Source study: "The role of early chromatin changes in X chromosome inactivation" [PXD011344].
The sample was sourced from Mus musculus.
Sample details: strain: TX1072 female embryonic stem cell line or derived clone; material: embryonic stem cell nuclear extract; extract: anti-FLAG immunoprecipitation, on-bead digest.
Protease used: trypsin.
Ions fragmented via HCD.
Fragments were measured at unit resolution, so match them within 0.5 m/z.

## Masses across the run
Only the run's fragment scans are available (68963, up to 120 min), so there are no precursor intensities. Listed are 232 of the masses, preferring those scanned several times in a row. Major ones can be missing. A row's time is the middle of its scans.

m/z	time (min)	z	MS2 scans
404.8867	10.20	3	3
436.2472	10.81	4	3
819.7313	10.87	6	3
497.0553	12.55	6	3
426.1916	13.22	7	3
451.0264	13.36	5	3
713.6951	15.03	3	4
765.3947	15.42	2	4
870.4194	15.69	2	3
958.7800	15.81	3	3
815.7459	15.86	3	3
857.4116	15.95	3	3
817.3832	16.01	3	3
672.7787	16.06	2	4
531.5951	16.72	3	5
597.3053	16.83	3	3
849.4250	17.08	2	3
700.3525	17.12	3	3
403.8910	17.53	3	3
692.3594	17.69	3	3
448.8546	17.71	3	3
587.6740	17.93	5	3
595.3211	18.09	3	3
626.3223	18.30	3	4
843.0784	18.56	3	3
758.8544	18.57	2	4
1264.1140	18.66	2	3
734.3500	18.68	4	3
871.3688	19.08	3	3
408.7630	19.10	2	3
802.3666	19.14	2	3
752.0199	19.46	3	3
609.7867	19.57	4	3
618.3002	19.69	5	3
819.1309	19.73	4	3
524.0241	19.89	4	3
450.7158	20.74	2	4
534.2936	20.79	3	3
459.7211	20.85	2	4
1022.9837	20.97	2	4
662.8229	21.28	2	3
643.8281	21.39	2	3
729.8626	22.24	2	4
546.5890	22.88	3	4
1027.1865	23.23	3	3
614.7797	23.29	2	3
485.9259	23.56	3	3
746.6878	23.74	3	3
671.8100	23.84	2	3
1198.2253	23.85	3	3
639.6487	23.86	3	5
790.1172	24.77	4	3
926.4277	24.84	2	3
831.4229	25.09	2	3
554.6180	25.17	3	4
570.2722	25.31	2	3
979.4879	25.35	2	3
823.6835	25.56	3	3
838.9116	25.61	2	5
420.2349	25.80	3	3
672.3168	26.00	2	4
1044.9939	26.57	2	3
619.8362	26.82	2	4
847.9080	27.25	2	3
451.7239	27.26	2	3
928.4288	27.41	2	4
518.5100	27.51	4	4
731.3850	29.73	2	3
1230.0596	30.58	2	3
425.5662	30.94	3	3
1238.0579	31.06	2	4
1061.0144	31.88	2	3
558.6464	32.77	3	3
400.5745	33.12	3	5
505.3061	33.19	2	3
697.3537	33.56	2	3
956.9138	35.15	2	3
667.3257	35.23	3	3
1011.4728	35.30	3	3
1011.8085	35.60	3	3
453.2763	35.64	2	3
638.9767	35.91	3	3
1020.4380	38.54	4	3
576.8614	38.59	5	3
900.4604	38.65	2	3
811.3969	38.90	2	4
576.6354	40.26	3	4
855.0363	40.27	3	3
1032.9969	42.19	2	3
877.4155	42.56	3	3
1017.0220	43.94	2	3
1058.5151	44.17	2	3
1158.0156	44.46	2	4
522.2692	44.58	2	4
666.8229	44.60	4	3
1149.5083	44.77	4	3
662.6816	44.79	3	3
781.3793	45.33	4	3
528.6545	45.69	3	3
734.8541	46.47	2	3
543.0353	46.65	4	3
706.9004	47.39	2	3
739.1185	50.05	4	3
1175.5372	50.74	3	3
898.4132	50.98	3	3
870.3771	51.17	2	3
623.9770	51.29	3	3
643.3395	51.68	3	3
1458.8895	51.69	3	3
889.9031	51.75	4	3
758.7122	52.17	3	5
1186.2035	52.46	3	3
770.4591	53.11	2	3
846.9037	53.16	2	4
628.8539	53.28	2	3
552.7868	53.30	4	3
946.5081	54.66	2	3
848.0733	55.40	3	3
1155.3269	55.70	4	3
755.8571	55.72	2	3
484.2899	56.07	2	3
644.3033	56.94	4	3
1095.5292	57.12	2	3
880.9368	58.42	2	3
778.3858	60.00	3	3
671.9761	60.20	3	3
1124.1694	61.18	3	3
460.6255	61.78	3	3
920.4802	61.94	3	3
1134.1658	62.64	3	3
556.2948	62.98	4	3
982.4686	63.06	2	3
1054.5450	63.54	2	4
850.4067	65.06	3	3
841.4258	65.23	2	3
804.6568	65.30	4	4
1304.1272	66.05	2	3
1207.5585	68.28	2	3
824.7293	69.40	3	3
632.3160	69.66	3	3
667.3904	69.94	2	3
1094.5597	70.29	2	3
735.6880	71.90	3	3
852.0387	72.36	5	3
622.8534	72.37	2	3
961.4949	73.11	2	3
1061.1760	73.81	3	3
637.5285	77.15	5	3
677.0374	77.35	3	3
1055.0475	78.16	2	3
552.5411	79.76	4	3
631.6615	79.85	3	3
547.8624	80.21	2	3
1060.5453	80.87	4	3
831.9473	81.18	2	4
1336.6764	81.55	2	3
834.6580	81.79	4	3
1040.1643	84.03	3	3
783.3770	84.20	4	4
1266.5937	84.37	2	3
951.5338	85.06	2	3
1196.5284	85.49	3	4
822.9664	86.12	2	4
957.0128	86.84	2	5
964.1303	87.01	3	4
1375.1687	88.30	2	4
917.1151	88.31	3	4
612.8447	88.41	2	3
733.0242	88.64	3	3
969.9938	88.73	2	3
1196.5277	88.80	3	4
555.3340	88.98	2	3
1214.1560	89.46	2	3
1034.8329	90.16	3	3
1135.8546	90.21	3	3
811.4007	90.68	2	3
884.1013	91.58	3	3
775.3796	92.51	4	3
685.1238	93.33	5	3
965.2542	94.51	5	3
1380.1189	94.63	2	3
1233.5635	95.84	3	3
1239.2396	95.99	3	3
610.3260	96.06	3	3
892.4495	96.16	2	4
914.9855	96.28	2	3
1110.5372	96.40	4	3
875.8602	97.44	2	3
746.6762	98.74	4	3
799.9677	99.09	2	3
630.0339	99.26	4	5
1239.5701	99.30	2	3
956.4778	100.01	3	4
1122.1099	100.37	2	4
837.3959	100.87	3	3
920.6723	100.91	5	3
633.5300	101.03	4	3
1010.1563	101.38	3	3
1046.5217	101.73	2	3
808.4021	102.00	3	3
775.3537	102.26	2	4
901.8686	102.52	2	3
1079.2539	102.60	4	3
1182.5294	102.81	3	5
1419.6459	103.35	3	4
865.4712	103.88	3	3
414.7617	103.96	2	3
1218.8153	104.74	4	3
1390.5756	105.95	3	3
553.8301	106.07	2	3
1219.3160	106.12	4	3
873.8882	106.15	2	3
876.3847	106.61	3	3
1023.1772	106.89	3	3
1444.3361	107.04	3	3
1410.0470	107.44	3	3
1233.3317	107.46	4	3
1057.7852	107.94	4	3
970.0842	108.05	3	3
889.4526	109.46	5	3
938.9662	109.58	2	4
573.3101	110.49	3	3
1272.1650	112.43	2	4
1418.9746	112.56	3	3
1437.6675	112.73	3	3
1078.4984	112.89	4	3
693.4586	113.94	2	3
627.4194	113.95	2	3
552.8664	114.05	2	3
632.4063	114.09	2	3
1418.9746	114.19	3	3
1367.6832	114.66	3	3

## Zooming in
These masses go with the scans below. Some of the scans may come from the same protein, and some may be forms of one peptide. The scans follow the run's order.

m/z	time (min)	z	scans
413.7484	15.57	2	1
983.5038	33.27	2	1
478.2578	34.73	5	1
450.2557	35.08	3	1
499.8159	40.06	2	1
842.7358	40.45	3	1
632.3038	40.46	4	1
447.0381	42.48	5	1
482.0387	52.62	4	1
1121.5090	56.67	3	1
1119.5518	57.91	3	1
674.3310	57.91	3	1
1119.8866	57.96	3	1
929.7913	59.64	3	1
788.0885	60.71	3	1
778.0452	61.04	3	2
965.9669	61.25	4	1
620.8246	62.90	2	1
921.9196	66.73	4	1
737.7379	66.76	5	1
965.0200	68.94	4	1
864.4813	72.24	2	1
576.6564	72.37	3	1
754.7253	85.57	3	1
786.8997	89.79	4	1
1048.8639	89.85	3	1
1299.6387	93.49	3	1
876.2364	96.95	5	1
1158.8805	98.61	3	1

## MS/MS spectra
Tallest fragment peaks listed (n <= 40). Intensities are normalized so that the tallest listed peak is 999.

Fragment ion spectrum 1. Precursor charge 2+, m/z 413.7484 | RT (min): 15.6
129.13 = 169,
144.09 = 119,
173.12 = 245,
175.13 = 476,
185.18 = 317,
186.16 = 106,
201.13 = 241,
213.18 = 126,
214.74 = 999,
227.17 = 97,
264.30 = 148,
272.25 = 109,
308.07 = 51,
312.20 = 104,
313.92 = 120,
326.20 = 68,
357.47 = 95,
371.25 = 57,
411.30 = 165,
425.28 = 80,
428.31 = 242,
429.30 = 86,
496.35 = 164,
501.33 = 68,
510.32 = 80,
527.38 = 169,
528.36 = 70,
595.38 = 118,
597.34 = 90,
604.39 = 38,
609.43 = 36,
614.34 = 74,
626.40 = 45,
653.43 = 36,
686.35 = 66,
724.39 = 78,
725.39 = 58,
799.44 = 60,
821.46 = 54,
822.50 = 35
Proposed peptide: TLPSRPR (highly likely, 95%)
Source protein: Isoform 2 of Protein TANC2 (Tanc2, A2A690-2) (or a close relative)
Peak labels:
ion	m/z
y1	175.13
y2	272.25
b3	312.20
a4	371.25
y3-NH3	411.30
y3	428.31
y3 M+1	429.30
a5	527.38
y5-NH3	595.38

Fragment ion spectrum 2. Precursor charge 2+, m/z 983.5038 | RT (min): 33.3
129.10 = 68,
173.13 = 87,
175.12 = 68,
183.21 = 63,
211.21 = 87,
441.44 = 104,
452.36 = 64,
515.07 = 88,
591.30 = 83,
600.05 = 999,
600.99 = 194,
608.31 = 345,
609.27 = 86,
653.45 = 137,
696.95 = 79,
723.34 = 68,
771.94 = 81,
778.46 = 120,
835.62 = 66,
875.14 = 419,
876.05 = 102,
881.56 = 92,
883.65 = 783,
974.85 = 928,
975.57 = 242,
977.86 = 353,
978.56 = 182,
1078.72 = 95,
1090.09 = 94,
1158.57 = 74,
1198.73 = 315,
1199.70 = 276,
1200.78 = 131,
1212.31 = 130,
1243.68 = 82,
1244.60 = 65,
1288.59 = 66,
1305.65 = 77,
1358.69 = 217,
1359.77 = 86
Proposed peptide: SLPIYSPEKVEDYRNR (highly likely, 90%)
Source protein: Unconventional myosin-Ib (Myo1b, P46735)
Peak labels:
ion	m/z
a2	173.13
y1	175.12
b2-H2O	183.21
y4-NH3	591.30
y4	608.31
y4 M+1	609.27
y10 2+	653.45
y11 2+	696.95
y5	723.34
y12 2+	778.46
y14 2+	883.65
prec-H2O 2+	974.85
b11	1243.68
b11 M+1	1244.60
y10-NH3	1288.59
y10	1305.65
b12	1358.69
b12 M+1	1359.77

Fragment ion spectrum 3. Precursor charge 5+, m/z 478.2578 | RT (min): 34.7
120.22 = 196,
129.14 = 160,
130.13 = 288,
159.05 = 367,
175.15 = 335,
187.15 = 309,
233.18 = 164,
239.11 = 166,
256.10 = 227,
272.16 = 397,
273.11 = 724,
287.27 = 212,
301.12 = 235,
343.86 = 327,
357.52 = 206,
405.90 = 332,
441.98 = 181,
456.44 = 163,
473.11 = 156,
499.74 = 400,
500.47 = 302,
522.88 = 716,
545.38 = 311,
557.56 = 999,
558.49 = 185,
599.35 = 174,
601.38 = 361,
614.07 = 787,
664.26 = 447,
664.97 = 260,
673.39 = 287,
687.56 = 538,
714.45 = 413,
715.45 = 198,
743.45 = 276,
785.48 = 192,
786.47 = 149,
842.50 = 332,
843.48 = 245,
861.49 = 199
Proposed peptide: NWPSRPYLFLDSTHKELKR (almost certain, 99%)
Source protein: Unconventional myosin-Ib (Myo1b, P46735)
Peak labels:
ion	m/z
immonium F	120.22
immonium W	159.05
y1	175.15
a2	273.11
b2	301.12
y6 2+	405.90
y7 2+	456.44
y4	545.38
y9 2+	557.56
y10 2+	614.07
y16 3+	664.26
y5	673.39
y11 2+	687.56

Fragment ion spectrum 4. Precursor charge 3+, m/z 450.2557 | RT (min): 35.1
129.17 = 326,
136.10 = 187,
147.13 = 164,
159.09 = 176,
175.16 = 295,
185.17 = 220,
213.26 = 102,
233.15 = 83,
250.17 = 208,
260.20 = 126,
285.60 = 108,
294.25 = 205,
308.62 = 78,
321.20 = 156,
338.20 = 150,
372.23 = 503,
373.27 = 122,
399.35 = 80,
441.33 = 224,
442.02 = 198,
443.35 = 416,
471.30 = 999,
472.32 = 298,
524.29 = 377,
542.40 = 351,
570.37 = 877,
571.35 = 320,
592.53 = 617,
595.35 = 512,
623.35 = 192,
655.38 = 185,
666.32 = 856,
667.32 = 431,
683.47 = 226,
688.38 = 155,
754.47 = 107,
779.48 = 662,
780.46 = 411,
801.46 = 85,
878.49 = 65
Proposed peptide: RSQVVIAAWYR (almost certain, 99%)
Source protein: Unconventional myosin-Ib (Myo1b, P46735)
Peak labels:
ion	m/z
a1	129.17
immonium Y	136.10
immonium W	159.09
y1	175.16
b5 2+	285.60
y2-NH3	321.20
y2	338.20
b3	372.23
b3 M+1	373.27
a4	443.35
b4	471.30
b4 M+1	472.32
y3	524.29
b5	570.37
b5 M+1	571.35
y4	595.35
y5	666.32
y5 M+1	667.32
b6	683.47
b7	754.47
y6	779.48
y6 M+1	780.46
y7	878.49

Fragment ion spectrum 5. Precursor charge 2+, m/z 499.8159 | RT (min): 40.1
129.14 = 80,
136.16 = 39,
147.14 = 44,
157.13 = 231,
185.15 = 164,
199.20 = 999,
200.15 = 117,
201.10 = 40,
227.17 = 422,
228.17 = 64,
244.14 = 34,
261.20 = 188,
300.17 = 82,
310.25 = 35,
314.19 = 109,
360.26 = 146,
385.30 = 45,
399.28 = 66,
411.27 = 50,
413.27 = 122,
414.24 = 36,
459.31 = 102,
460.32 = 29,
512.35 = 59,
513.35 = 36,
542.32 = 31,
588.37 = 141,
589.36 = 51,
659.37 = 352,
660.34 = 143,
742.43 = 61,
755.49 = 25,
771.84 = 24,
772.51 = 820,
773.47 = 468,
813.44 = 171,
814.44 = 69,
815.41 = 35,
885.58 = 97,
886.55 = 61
Proposed peptide: IIIAEVVNK (almost certain, 99%)
Source protein: Unconventional myosin-Ib (Myo1b, P46735)
Peak labels:
ion	m/z
y1-H2O	129.14
y1	147.14
a2	199.20
b2	227.17
y2-NH3	244.14
y2	261.20
y3	360.26
b4	411.27
y4	459.31
y4 M+1	460.32
a5	512.35
y5	588.37
y5 M+1	589.36
y6	659.37
y6 M+1	660.34
y7-NH3	755.49
y7	772.51
y7 M+1	773.47
y8	885.58
y8 M+1	886.55

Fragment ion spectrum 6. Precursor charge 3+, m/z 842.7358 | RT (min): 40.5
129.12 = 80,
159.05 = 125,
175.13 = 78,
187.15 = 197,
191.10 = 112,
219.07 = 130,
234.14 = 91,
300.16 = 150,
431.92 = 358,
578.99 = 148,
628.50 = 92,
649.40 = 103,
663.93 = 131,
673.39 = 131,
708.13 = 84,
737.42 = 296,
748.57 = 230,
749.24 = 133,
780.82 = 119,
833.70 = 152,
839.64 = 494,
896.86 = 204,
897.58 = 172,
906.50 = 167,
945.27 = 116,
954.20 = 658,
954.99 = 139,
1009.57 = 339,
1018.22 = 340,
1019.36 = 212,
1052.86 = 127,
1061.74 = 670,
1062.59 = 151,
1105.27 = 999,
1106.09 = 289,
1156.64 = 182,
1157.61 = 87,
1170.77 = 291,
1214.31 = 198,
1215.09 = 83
Proposed peptide: VSMSSQNDGFFAVHLKEGSEAASK (almost certain, 99%)
Source protein: Unconventional myosin-Ib (Myo1b, P46735)
Peak labels:
ion	m/z
y1-H2O	129.12
a2	159.05
b2	187.15
y2	234.14
b3-H2O	300.16
y11 2+	578.99
y12 2+	628.50
y7	649.40
y13 2+	663.93
y20 3+	708.13
y14 2+	737.42
y22 3+	780.82
y16 2+	839.64
y17 2+	896.86
y9	906.50
y18 2+	954.20
y19 2+	1018.22
y20 2+	1061.74
y21 2+	1105.27
y11	1156.64
y11 M+1	1157.61
y22 2+	1170.77
y23 2+	1214.31

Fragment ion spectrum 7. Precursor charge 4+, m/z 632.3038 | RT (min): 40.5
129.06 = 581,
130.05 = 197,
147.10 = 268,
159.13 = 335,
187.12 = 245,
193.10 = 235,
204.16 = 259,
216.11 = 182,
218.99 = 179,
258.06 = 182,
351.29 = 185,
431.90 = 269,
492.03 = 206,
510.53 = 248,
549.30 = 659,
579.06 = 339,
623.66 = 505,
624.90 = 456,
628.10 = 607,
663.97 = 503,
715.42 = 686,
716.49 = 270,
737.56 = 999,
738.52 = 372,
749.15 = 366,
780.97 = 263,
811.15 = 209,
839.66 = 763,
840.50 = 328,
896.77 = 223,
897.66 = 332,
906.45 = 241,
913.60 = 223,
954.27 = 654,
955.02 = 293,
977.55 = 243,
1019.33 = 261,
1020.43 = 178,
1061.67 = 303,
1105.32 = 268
Same neutral mass as scan 6, at another charge and at about the same time. Shared peaks include that scan's y13 2+, y14 2+, y16 2+, y17 2+, y18 2+, y20 2+, y21 2+ and y22 3+.
Proposed peptide: VSMSSQNDGFFAVHLKEGSEAASK (almost certain, 99%)
Source protein: Unconventional myosin-Ib (Myo1b, P46735)
Peak labels:
ion	m/z
y1-H2O	129.06
y1	147.10
a2	159.13
b2	187.12
y2-H2O	216.11
b5 or y14 3+	492.03
y10 2+	510.53
y11 2+	579.06
y13 2+	663.97
y14 2+	737.56
y22 3+	780.97
y15 2+ or b15 2+	811.15
y16 2+	839.66
y17 2+	896.77
y9 or b9	906.45
y18 2+	954.27
y10	1019.33
y10 M+1	1020.43
y20 2+	1061.67
y21 2+	1105.32

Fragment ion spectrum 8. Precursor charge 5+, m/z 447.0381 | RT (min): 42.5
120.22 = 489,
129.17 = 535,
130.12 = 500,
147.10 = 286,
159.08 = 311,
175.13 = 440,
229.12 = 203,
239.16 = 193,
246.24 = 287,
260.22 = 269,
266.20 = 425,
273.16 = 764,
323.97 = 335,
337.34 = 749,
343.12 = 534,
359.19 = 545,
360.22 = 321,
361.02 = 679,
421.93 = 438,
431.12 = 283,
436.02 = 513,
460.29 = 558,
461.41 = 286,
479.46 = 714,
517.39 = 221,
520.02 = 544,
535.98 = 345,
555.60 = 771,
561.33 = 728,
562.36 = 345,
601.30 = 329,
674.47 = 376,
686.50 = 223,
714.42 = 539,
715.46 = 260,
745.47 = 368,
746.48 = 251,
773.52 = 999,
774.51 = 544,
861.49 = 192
Relative to scan 3, the neutral mass is about 156.10 Da lighter. Shifted by that mass, divided by the ion's charge: that scan's y5 to 517.39 (y4 here), y9 2+ to 479.46 (y8 2+ here), y10 2+ to 535.98 (y9 2+ here).
Proposed peptide: NWPSRPYLFLDSTHKELK (highly likely, 90%)
Source protein: Unconventional myosin-Ib (Myo1b, P46735)
Peak labels:
ion	m/z
immonium F	120.22
y1-H2O	129.17
y1	147.10
immonium W	159.08
y2	260.22
a2	273.16
y7 2+	421.93
y8 2+	479.46
y4	517.39
y9 2+	535.98
b11-H2O 2+	686.50

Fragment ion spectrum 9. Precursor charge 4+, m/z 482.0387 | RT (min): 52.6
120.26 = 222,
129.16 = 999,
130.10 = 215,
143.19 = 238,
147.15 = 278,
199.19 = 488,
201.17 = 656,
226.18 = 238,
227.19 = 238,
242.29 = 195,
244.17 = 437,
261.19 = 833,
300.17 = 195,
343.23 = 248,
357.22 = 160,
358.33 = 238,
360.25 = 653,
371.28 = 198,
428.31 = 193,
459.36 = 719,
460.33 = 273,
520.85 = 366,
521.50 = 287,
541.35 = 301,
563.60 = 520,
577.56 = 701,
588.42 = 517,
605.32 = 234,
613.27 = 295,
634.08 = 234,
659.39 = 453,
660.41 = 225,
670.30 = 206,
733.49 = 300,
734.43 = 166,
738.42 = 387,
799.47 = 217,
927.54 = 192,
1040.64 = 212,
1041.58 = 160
Relative to scan 5, the neutral mass is about 926.51 Da heavier. Shared peaks include that scan's y1, y2, y3, y4, y5 and y6.
Proposed peptide: LKDAIEEKIIIAEVVNK (almost certain, 99%)
Source protein: Unconventional myosin-Ib (Myo1b, P46735)
Peak labels:
ion	m/z
y1-H2O	129.16
y1	147.15
b2	242.29
y2-NH3	244.17
y2	261.19
y3-NH3	343.23
b3	357.22
y3	360.25
b4	428.31
y4	459.36
y4 M+1	460.33
b9 2+	520.85
b5	541.35
y10 2+	563.60
b10 2+	577.56
y5	588.42
b11 2+	634.08
y6	659.39
y6 M+1	660.41
b6	670.30
b7	799.47
b8	927.54
b9	1040.64
b9 M+1	1041.58

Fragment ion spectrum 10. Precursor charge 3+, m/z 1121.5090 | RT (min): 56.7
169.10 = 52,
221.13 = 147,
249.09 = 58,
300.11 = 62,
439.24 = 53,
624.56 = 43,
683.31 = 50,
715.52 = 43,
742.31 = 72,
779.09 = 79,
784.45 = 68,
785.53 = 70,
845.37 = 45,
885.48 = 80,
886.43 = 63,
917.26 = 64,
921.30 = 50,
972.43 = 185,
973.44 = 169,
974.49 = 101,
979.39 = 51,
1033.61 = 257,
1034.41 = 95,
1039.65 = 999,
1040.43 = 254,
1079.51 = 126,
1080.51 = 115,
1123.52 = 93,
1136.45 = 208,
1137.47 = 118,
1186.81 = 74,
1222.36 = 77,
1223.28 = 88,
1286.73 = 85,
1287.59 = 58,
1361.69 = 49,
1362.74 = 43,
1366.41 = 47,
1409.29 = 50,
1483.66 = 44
Proposed peptide: KEAGGDFGSETPALSSSGDSPVNSLSTTEDTYR (highly likely, 90%)
Source protein: Protein TANC1 (Tanc1, Q0VGY8)
Peak labels:
ion	m/z
y3	439.24
b13 2+	624.56
y5	683.31
y6	784.45
y14 2+	785.53
y7	885.48
y8	972.43
b11	1079.51
y11	1286.73
y11 M+1	1287.59

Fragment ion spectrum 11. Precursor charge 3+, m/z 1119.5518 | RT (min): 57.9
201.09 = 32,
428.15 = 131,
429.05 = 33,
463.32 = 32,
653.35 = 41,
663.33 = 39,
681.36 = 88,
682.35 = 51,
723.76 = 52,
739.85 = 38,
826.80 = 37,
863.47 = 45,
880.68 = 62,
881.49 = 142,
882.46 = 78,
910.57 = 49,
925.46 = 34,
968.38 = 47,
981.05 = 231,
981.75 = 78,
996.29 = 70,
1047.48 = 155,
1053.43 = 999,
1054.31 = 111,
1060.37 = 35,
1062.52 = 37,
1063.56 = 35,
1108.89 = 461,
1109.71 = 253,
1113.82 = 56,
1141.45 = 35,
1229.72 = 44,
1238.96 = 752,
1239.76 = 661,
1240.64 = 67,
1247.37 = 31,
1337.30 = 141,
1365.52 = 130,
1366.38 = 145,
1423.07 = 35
Proposed peptide: AEPSAGDGPVPYPQSSGSLIMPRPNSVAATSSTK (highly likely, 90%)
Source protein: Protein TANC1 (Tanc1, Q0VGY8)
Peak labels:
ion	m/z
b2	201.09
a5	428.15
b10-H2O	863.47
y17 2+	880.68
b10	881.49
b10 M+1	882.46
y27 3+	910.57
y20 2+	996.29
y21 2+	1060.37
y11	1062.52
y22 2+	1108.89
b12	1141.45
y24-H2O 2+	1229.72
y24 2+	1238.96
y27 2+	1365.52
y28 2+	1423.07

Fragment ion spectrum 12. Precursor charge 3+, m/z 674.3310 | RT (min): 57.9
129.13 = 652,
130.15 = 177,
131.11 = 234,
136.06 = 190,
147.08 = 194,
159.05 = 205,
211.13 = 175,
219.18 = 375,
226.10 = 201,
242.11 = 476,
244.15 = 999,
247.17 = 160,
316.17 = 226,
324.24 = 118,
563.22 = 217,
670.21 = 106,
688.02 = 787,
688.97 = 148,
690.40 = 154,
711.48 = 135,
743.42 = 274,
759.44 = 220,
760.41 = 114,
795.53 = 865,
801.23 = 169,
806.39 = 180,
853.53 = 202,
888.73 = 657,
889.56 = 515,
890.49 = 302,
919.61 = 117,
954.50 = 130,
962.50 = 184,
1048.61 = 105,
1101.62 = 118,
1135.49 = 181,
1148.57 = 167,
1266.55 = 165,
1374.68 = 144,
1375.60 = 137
Proposed peptide: LQLYEPEWSDDMAKAPK (almost certain, 99%)
Source protein: Neuron navigator 1 (Nav1, Q8CH77)
Peak labels:
ion	m/z
y1-H2O	129.13
immonium Y	136.06
y1	147.08
immonium W	159.05
y2-H2O	226.10
b2	242.11
y2	244.15
b5 2+	324.24
y12 2+	688.02
y7-NH3 or y13-H2O 2+	743.42
y16 2+	954.50
y9	962.50
y10	1148.57
y12	1374.68
y12 M+1	1375.60

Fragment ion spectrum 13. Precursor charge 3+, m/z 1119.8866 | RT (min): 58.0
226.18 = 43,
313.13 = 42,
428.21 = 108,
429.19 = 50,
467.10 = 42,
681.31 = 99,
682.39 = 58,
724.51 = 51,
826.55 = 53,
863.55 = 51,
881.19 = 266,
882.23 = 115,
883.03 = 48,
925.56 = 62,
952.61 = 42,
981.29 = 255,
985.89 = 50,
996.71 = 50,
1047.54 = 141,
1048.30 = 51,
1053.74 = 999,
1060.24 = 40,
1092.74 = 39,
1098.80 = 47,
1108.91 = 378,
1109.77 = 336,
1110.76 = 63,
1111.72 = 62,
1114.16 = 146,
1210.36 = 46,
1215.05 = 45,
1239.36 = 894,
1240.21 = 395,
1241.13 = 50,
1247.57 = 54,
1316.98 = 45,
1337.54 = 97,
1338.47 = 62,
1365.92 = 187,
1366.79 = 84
Proposed peptide: AEPSAGDGPVPYPQSSGSLIMPRPN[+0.9840]SVAATSSTK (about even, 50%); alternatively AEPSAGDGPVPYPQ[+0.9840]SSGSLIMPRPNSVAATSSTK (less likely, 10%); alternatively AEPSAGDGPVPYPQSSGSLIMPRPNSVAATSSTK selected as M+1 (less likely, 5%)
Source protein: Protein TANC1 (Tanc1, Q0VGY8), if the peptide is right
Peak labels (best match):
ion	m/z
a5	428.21
y14 2+	724.51
y24 3+	826.55
y17 2+	881.19
y20 2+	996.71
y32-H2O 3+ or y32-NH3 3+	1047.54
y22 2+	1108.91
prec-H2O 3+	1114.16
y24 2+	1239.36
y26 2+	1337.54
y27 2+	1365.92

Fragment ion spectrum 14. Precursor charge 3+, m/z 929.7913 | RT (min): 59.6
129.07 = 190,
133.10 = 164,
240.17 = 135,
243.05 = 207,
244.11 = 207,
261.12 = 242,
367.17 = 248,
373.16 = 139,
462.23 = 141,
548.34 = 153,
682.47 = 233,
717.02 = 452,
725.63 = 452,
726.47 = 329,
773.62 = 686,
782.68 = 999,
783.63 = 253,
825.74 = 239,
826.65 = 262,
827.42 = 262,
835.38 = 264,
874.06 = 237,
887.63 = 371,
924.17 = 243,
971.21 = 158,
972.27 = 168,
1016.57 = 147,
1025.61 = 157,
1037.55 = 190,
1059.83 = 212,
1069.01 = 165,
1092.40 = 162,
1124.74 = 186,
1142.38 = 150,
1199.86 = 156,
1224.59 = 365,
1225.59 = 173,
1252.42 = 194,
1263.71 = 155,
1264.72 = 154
Proposed peptide: KFQLAHPQSPTQSLPLSTSSFDEQN (highly likely, 90%)
Source protein: Proline-rich protein 11 (Prr11, Q8BHE0)
Peak labels:
ion	m/z
y1	133.10
y2-NH3	244.11
y2	261.12
y3-NH3	373.16
b12 2+	682.47
b13-H2O 2+	717.02
b13 2+ or b6	725.63
b14-H2O 2+	773.62
b14 2+	782.68
b16 2+	887.63
prec-H2O 3+	924.17
b9	1037.55
b20-H2O 2+	1059.83
b20 2+	1069.01
b21 2+	1142.38
b22 2+	1199.86
y11	1224.59
y11 M+1	1225.59

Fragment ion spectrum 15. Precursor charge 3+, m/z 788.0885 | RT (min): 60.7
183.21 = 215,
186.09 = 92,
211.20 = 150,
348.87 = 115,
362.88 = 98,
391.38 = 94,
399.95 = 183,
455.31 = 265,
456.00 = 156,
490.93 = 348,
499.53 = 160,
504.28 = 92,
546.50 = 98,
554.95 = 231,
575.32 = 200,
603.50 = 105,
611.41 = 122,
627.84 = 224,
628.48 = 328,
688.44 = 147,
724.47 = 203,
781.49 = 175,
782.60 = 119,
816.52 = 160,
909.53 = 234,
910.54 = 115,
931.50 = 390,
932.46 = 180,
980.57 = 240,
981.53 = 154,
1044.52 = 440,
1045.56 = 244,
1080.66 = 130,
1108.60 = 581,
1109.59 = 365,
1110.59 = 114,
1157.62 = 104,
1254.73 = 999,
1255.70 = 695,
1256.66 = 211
Proposed peptide: VGRPSNIGQAQPIIDQLAEEAR (almost certain, 99%)
Source protein: Poly(U)-binding-splicing factor PUF60 (Puf60, Q3UEB3)
Peak labels:
ion	m/z
b7 2+	362.88
b8 2+	391.38
b9 2+	455.31
b10 2+	490.93
y4	504.28
b11 2+	554.95
y5	575.32
b12 2+	603.50
b6	611.41
y11 2+	627.84
y6	688.44
b7	724.47
b8	781.49
y7	816.52
b9	909.53
b9 M+1	910.54
y8	931.50
y8 M+1	932.46
b10	980.57
b10 M+1	981.53
y9	1044.52
y9 M+1	1045.56
b11	1108.60
b11 M+1	1109.59
y10	1157.62
y11	1254.73
y11 M+1	1255.70

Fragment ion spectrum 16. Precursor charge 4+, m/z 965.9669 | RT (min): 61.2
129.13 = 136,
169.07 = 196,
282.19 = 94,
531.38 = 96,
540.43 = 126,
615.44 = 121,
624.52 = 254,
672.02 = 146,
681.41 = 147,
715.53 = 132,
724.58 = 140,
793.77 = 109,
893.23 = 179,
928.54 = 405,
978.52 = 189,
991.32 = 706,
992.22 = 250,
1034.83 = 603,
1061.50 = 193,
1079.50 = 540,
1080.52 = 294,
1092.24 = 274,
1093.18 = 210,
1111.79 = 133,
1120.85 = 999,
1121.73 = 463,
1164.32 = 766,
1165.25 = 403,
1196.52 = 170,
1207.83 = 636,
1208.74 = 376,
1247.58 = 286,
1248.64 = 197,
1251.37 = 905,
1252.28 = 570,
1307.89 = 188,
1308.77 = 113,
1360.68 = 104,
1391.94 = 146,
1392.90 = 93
Compared with scan 10, the neutral mass is about 498.33 Da heavier. Shared peaks include scan 10's b11 and b13 2+. Shifted by that mass, divided by the ion's charge: scan 10's y14 2+ to 1034.83 (y19 2+ here).
Proposed peptide: KEAGGDFGSETPALSSSGDSPVNSLSTTEDTYRVSLAK (highly likely, 90%)
Source protein: Protein TANC1 (Tanc1, Q0VGY8)
Peak labels:
ion	m/z
y1-H2O	129.13
b11 2+	540.43
b13 2+	624.52
b15 2+	724.58
y16 2+	893.23
y27 3+	928.54
b10	978.52
y18 2+	991.32
y19 2+	1034.83
b11-H2O	1061.50
b11	1079.50
b11 M+1	1080.52
y20 2+	1092.24
y21-H2O 2+	1111.79
y21 2+	1120.85
y22 2+	1164.32
b25 2+ or y36-NH3 3+	1196.52
y23 2+	1207.83
b13	1247.58
b13 M+1	1248.64
y24 2+	1251.37
y25 2+	1307.89
b14	1360.68
y27 2+	1391.94

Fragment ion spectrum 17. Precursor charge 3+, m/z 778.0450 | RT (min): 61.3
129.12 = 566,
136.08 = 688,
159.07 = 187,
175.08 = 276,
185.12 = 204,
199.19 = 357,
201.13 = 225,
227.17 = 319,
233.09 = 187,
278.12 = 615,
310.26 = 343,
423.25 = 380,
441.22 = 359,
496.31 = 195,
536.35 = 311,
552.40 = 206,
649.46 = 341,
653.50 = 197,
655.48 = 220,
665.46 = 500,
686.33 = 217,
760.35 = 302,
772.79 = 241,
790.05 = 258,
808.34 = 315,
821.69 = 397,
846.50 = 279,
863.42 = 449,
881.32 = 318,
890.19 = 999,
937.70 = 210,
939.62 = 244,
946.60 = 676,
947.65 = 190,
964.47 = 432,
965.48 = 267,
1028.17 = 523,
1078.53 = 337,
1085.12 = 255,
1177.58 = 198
Proposed peptide: YNYLSLDSAKVNGVDDAANFR (almost certain, 99%)
Source protein: Unconventional myosin-Ib (Myo1b, P46735)
Peak labels:
ion	m/z
immonium Y	136.08
y1	175.08
b2	278.12
b3	441.22
y12 2+	653.50
y15 2+	790.05
y7	808.34
y16 2+	846.50
y17 2+	890.19
y18-H2O 2+	937.70
y18 2+	946.60
y9	964.47
y9 M+1	965.48
y19 2+	1028.17
y10	1078.53
y20 2+	1085.12
y11	1177.58

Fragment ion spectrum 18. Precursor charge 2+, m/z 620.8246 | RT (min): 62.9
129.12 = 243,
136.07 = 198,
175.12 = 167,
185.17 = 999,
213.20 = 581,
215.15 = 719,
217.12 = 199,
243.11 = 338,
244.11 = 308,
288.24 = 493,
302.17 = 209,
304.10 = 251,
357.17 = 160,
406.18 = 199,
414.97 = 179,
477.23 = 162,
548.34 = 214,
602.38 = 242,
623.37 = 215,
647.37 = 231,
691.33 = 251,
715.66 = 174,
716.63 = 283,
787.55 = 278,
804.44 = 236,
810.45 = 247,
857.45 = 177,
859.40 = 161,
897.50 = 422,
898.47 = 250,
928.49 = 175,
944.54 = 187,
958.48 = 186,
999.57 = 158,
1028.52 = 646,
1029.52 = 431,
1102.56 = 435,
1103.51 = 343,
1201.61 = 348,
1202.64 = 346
Proposed peptide: LVMSYVAAVCGK (almost certain, 99%)
Source protein: Unconventional myosin-Ib (Myo1b, P46735) (or a close relative)
Peak labels:
ion	m/z
y1-H2O	129.12
immonium Y	136.07
a2	185.17
b2	213.20
y4	406.18
y5	477.23
y6	548.34
y7	647.37
y8	810.45
y9	897.50
y9 M+1	898.47
y10	1028.52
y10 M+1	1029.52

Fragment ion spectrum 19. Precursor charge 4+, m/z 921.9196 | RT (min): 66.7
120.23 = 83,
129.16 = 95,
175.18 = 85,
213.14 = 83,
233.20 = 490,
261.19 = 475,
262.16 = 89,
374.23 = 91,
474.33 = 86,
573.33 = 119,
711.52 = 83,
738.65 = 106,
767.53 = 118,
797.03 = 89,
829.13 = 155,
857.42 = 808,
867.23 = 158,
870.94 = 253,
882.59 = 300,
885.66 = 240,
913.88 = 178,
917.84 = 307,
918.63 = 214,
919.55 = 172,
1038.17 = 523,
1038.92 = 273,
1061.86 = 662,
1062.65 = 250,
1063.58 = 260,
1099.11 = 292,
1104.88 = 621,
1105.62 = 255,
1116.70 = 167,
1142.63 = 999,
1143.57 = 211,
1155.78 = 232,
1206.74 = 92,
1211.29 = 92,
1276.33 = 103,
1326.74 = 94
Proposed peptide: FLLEAGADQEHKTDEMHTALMEACMDGHVEVAR (highly likely, 90%)
Source protein: Ankyrin repeat domain-containing protein 17 (Ankrd17, Q99NH0)
Peak labels:
ion	m/z
immonium F	120.23
y1	175.18
a2	233.20
b2	261.19
b3	374.23
y4	474.33
y5	573.33
y7	767.53
b23 3+	857.42
y16 2+	867.23
y8	882.59
prec-H2O 4+	917.84
y28 3+ or b28 3+	1038.17
y29 3+	1061.86
y30 3+	1104.88
y10	1116.70
y31 3+	1142.63
b23-H2O 2+	1276.33

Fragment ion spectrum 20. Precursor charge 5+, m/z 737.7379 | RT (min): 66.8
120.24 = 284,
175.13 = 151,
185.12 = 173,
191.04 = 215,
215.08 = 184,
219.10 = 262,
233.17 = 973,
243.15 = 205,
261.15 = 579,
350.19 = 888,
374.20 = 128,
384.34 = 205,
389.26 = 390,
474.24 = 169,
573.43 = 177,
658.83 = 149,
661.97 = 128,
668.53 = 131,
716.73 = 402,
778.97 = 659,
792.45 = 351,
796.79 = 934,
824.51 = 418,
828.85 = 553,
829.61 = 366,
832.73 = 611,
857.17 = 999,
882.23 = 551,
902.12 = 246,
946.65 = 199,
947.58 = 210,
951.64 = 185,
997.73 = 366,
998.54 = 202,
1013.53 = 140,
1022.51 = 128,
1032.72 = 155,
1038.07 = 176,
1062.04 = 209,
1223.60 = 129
Same neutral mass as scan 19, at another charge and at about the same time. Recurring here: that scan's b2, b3, b23 3+, y1, y4, y5 and y8.
Proposed peptide: FLLEAGADQEHKTDEMHTALMEACMDGHVEVAR (highly likely, 90%)
Source protein: Ankyrin repeat domain-containing protein 17 (Ankrd17, Q99NH0)
Peak labels:
ion	m/z
y1	175.13
a2	233.17
b2-H2O	243.15
b2	261.15
b3	374.20
y7 2+	384.34
y4	474.24
y5	573.43
y12 2+	658.83
b23 3+	857.17
y8	882.23
y9	1013.53
y28 3+ or b28 3+	1038.07

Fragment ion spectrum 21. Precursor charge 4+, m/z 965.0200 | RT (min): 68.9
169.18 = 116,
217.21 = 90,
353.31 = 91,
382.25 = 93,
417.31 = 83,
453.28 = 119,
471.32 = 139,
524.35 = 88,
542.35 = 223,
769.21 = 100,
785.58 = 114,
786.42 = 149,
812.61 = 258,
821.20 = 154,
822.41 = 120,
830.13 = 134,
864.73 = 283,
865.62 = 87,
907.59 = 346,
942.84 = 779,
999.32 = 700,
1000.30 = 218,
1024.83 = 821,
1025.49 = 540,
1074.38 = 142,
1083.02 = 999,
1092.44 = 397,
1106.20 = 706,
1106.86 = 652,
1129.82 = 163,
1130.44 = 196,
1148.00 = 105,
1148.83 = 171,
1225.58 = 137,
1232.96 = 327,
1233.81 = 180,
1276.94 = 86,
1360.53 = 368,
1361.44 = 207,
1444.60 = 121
Proposed peptide: EQAAAAPFPSPAPASPAISVIGVSAGGHTLSRPPPAQVPR (highly likely, 90%)
Source protein: Transcription factor E3 (Tfe3, Q64092)
Peak labels:
ion	m/z
y3-H2O	353.31
b4-H2O	382.25
b5-H2O	453.28
b5	471.32
b6-H2O	524.35
b6	542.35
y15 2+	785.58
b8	786.42
y16 2+	821.20
y17 2+	864.73
y28 3+	907.59
y19 2+	942.84
y20 2+	999.32
y32 3+	1024.83
y22 2+	1092.44
y34 3+	1106.20
y35 3+	1129.82
y23 2+	1148.83
y25 2+	1232.96
y28 2+	1360.53
y30 2+	1444.60

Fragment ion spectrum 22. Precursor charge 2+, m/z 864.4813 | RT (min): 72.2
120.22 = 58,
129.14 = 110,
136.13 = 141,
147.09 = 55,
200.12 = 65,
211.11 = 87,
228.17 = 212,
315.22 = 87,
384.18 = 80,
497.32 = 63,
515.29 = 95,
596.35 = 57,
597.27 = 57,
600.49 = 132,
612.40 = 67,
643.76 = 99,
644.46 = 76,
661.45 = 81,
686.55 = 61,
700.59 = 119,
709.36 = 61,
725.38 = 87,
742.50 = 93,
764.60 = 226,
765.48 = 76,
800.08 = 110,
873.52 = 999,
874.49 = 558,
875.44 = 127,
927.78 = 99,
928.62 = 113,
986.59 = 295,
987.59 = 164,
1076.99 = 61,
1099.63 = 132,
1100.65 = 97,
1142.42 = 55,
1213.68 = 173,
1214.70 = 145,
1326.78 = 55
Proposed peptide: VQSSLNLIPDNSSLLK (almost certain, 99%)
Source protein: NFATC2-interacting protein (Nfatc2ip, O09130)
Peak labels:
ion	m/z
y1-H2O	129.14
y1	147.09
a2	200.12
b2-NH3	211.11
b2	228.17
b3	315.22
b4-H2O	384.18
b5-H2O	497.32
b5	515.29
b6-NH3	612.40
y6-NH3	644.46
y6	661.45
b7-NH3	725.38
b7	742.50
y8	873.52
y8 M+1	874.49
y9	986.59
y9 M+1	987.59
y10	1099.63
y10 M+1	1100.65
y11	1213.68
y11 M+1	1214.70
y12	1326.78

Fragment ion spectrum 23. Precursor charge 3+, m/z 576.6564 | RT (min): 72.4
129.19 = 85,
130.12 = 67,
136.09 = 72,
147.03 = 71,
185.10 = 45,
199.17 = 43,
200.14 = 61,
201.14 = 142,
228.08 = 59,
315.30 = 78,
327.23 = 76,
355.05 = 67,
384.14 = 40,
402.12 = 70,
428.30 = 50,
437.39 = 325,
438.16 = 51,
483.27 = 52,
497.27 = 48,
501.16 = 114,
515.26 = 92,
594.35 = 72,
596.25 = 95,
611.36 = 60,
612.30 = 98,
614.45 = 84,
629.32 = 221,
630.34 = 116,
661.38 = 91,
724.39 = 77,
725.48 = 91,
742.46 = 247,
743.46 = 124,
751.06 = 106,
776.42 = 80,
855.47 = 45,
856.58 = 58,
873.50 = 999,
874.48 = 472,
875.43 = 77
The same neutral mass as scan 22, at another charge and at about the same time. Shared peaks include that scan's b2, b5, b7, y1, y6 and y8.
Proposed peptide: VQSSLNLIPDNSSLLK (almost certain, 99%)
Source protein: NFATC2-interacting protein (Nfatc2ip, O09130)
Peak labels:
ion	m/z
y1-H2O	129.19
y1	147.03
a2	200.14
b2	228.08
b4-H2O	384.14
b4	402.12
y8 2+	437.39
b5-H2O	497.27
b5	515.26
b6-H2O	611.36
b6-NH3	612.30
b6	629.32
b6 M+1	630.34
y6	661.38
b7-H2O	724.39
b7-NH3	725.48
b7	742.46
b7 M+1	743.46
y14 2+	751.06
y7	776.42
b8	855.47
y8	873.50
y8 M+1	874.48

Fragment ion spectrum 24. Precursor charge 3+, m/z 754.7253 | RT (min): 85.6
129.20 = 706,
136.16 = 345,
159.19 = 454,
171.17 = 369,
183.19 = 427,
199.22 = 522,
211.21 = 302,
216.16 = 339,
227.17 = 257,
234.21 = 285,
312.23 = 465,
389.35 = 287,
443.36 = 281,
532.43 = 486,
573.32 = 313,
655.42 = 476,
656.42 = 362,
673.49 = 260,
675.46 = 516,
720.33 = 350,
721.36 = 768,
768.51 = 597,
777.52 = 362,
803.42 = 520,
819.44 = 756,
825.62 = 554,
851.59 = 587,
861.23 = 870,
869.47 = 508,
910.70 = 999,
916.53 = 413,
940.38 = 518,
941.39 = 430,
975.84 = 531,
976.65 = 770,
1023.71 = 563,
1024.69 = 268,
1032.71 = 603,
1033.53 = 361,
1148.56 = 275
Proposed peptide: TPLMVASCEGHLSTVEFLLSK (highly likely, 90%)
Source protein: Protein TANC1 (Tanc1, Q0VGY8)
Peak labels:
ion	m/z
y1-H2O	129.20
a2	171.17
b2	199.22
y2	234.21
b3	312.23
b4 or y4-NH3	443.36
y20 3+	721.36
b8	803.42
y15 2+	825.62
y16 2+	861.23
y17 2+	910.70
y18 2+	975.84
y9	1023.71
y9 M+1	1024.69
y19 2+	1032.71

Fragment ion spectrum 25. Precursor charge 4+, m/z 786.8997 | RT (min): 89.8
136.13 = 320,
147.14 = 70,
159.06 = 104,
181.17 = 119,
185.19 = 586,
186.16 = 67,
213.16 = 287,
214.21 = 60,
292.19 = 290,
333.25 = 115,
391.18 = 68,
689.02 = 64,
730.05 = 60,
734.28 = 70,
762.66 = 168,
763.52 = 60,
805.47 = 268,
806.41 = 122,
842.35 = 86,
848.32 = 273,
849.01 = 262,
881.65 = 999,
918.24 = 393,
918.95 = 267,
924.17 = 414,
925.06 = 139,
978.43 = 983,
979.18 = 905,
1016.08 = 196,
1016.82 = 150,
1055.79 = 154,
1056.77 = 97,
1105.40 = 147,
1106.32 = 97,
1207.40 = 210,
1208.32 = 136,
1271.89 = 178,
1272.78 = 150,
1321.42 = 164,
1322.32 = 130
Proposed peptide: VLYQVEGFVDKNNDLLYRDLSQAMWK (highly likely, 90%)
Source protein: Unconventional myosin-Ib (Myo1b, P46735)
Peak labels:
ion	m/z
immonium Y	136.13
y1	147.14
immonium W	159.06
a2	185.19
b2	213.16
y2	333.25
y12 2+	762.66
y20 3+	805.47
y21 3+	848.32
y23 3+ or b16 2+	924.17
y8	978.43
y25 3+	1016.08
y17 2+	1055.79
y18 2+	1105.40
y20 2+	1207.40
y21 2+	1271.89
y22 2+	1321.42

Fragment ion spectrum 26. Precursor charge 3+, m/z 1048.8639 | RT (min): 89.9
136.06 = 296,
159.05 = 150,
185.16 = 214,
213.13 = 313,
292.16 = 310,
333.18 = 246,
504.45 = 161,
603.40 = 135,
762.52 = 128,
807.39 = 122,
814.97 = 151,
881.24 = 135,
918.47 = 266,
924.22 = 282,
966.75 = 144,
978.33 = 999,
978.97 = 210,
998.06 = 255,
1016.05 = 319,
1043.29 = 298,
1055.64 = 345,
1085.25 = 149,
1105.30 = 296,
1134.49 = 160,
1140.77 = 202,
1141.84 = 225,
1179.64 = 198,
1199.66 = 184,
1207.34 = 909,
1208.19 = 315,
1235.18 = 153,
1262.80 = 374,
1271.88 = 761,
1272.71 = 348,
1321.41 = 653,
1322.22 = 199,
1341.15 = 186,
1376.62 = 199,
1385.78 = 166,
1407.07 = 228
Same neutral mass as scan 25, at another charge and at about the same time. The peaks in common include scan 25's y8, y12 2+, y17 2+, y18 2+, y20 2+, y21 2+, y22 2+ and y25 3+.
Proposed peptide: VLYQVEGFVDKNNDLLYRDLSQAMWK (almost certain, 99%)
Source protein: Unconventional myosin-Ib (Myo1b, P46735)
Peak labels:
ion	m/z
immonium Y	136.06
immonium W	159.05
a2	185.16
b2	213.13
y2	333.18
b4	504.45
b5	603.40
y12 2+	762.52
y22 3+	881.24
b8-H2O	918.47
y23 3+ or b16 2+	924.22
y8	978.33
y16 2+	998.06
y25 3+	1016.05
prec-H2O 3+	1043.29
y17 2+	1055.64
y18 2+	1105.30
y9	1134.49
b19 2+	1141.84
y20 2+	1207.34
y21-H2O 2+	1262.80
y21 2+	1271.88
y22 2+	1321.41
b23 2+	1341.15
y23-NH3 2+ or y23-H2O 2+	1376.62
b24 2+	1407.07

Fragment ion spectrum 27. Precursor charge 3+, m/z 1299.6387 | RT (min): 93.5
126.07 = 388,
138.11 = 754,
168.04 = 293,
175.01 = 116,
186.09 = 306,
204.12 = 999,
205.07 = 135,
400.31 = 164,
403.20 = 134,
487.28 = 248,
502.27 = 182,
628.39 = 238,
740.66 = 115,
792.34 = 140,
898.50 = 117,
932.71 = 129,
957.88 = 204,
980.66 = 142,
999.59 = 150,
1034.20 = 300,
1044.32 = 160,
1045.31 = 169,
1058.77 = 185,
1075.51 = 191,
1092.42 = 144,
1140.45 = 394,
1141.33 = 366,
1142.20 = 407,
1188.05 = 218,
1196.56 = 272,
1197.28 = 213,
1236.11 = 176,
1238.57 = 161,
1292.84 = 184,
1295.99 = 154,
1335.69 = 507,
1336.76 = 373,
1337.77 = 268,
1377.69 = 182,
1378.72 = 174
Proposed peptide: VFSVGTHAVTTYNPNTLEVTNQWPYGDICSISPVGK selected as M+2 (about even, 40%); alternatively VFSVGTHAVTTYN[+0.9840]PNTLEVTNQWPYGDICSISPVGK selected as M+1 (less likely, 20%); alternatively VFSVGTHAVTTYNPN[+0.9840]TLEVTNQWPYGDICSISPVGK selected as M+1 (less likely, 20%); alternatively VFSVGTHAVTTYNPNTLEVTN[+0.9840]QWPYGDICSISPVGK selected as M+1 (less likely, 10%)
A deamidated peptide is hard to tell from a heavier isotope of the unmodified one.
Source protein: DnaJ heat shock protein family (Hsp40) member C13 (Dnajc13, D4AFX7)
Peak labels (best match):
ion	m/z
y2-H2O	186.09
y2	204.12
y4 or b8 2+	400.31
y5	487.28
b9	898.50
b10	999.59
y11	1075.51
b22 2+ or y33 3+	1188.05
y12	1238.57
y13	1335.69
y13 M+1	1336.76
b13	1377.69
b13 M+1	1378.72

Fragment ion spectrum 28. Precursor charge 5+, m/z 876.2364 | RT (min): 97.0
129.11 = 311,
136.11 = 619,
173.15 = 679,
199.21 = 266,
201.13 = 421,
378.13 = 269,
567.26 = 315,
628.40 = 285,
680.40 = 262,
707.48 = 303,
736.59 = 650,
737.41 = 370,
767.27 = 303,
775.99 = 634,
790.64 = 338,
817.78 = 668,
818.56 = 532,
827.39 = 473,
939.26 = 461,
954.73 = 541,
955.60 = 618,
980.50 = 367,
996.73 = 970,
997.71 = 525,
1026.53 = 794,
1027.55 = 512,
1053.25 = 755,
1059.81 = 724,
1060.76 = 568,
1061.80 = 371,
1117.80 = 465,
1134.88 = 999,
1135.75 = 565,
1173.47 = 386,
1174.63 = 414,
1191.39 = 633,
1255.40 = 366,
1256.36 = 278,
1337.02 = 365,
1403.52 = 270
Proposed peptide: GLVQNDFAGISEEQCLYQIYIDELYGGLQRPSEDEKKK selected as M+1 (more likely than not, 80%); alternatively GLVQN[+0.9840]DFAGISEEQCLYQIYIDELYGGLQRPSEDEKKK (less likely, 5%)
A deamidated peptide is hard to tell from a heavier isotope of the unmodified one.
Source protein: CLK4-associating serine/arginine rich protein (Clasrp, Q8CFC7)
Peak labels (best match):
ion	m/z
y1-H2O	129.11
immonium Y	136.11
y13 2+	736.59
b8-H2O	827.39
y16 2+	939.26
y17 2+	996.73
y18 2+	1053.25
y19 2+	1134.88
y20 2+	1191.39
y21 2+	1255.40
y22 2+	1337.02

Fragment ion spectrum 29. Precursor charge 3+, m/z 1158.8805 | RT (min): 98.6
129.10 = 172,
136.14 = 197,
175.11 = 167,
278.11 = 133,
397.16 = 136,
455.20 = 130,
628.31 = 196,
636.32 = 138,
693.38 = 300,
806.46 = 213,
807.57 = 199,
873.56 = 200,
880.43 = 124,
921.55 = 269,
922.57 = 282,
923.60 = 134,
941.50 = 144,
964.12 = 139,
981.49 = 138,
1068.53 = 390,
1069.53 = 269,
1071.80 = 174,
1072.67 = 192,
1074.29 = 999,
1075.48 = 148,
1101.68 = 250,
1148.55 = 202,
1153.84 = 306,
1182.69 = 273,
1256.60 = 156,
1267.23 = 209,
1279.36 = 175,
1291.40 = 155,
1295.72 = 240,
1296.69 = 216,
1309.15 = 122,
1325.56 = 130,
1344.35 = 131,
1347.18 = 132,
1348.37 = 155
Proposed peptide: GYGFIEYEKAQSSQDAVSSMNLFDLGGQYLR selected as M+1 (less likely, 35%); alternatively GYGFIEYEKAQ[+0.9840]SSQDAVSSMNLFDLGGQYLR (less likely, 15%); alternatively GYGFIEYEKAQSSQ[+0.9840]DAVSSMNLFDLGGQYLR (less likely, 15%); alternatively GYGFIEYEKAQSSQDAVSSMN[+0.9840]LFDLGGQYLR (less likely, 10%)
Source protein: Poly(U)-binding-splicing factor PUF60 (Puf60, Q3UEB3), if the peptide is right
Peak labels (best match):
ion	m/z
immonium Y	136.14
y1	175.11
b3	278.11
a4	397.16
y5	636.32
y6	693.38
y7	806.46
y8	921.55
b8-H2O	941.50
y9	1068.53
y11	1295.72
y11 M+1	1296.69
b24-H2O 2+	1325.56

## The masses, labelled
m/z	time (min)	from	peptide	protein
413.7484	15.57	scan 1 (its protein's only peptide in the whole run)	TLPSRPR	Tanc2 (or a close relative) (rests on one peptide)
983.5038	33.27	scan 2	SLPIYSPEKVEDYRNR	Myo1b
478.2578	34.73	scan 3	NWPSRPYLFLDSTHKELKR	Myo1b
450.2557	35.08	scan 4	RSQVVIAAWYR	Myo1b
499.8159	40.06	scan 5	IIIAEVVNK	Myo1b
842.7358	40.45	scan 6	VSMSSQNDGFFAVHLKEGSEAASK	Myo1b
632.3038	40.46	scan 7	VSMSSQNDGFFAVHLKEGSEAASK	Myo1b
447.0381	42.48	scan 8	NWPSRPYLFLDSTHKELK	Myo1b
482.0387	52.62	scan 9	LKDAIEEKIIIAEVVNK	Myo1b
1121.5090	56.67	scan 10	KEAGGDFGSETPALSSSGDSPVNSLSTTEDTYR	Tanc1
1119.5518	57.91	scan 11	AEPSAGDGPVPYPQSSGSLIMPRPNSVAATSSTK	Tanc1
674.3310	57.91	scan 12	LQLYEPEWSDDMAKAPK	Nav1
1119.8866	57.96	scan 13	AEPSAGDGPVPYPQSSGSLIMPRPN[+0.9840]SVAATSSTK (only a guess)	Tanc1, if the peptide is right
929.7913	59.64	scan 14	KFQLAHPQSPTQSLPLSTSSFDEQN	Prr11
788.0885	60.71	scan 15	VGRPSNIGQAQPIIDQLAEEAR	Puf60
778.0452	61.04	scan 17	YNYLSLDSAKVNGVDDAANFR	Myo1b
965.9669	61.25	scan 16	KEAGGDFGSETPALSSSGDSPVNSLSTTEDTYRVSLAK	Tanc1
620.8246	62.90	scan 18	LVMSYVAAVCGK	Myo1b (or a close relative)
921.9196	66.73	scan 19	FLLEAGADQEHKTDEMHTALMEACMDGHVEVAR	Ankrd17
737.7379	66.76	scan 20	FLLEAGADQEHKTDEMHTALMEACMDGHVEVAR	Ankrd17
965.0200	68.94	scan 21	EQAAAAPFPSPAPASPAISVIGVSAGGHTLSRPPPAQVPR	Tfe3
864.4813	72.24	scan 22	VQSSLNLIPDNSSLLK	Nfatc2ip
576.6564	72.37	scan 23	VQSSLNLIPDNSSLLK	Nfatc2ip
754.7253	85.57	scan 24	TPLMVASCEGHLSTVEFLLSK	Tanc1
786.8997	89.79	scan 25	VLYQVEGFVDKNNDLLYRDLSQAMWK	Myo1b
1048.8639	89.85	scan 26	VLYQVEGFVDKNNDLLYRDLSQAMWK	Myo1b
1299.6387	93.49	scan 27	VFSVGTHAVTTYNPNTLEVTNQWPYGDICSISPVGK selected as M+2 (uncertain)	Dnajc13
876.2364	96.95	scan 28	GLVQNDFAGISEEQCLYQIYIDELYGGLQRPSEDEKKK selected as M+1 (uncertain)	Clasrp
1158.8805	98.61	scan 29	GYGFIEYEKAQSSQDAVSSMNLFDLGGQYLR selected as M+1 (only a guess)	Puf60, if the peptide is right

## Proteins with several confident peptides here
- Scans 2, 3, 4, 5, 6, 7, 8, 9, 17, 18, 25 and 26: 10 peptides of Unconventional myosin-Ib (Myo1b, P46735). These scans cover residues 60-75, 120-131, 232-252, 519-544, 729-739, 869-887, 950-966 and 1008-1031 of its 1107 residues. 1 of the peptides could also come from a close relative.
- Scans 10, 11, 16 and 24: 4 peptides of Protein TANC1 (Tanc1, Q0VGY8). These scans cover residues 18-55, 285-318 and 1144-1164 of its 1856 residues. Scan 13 may belong here too.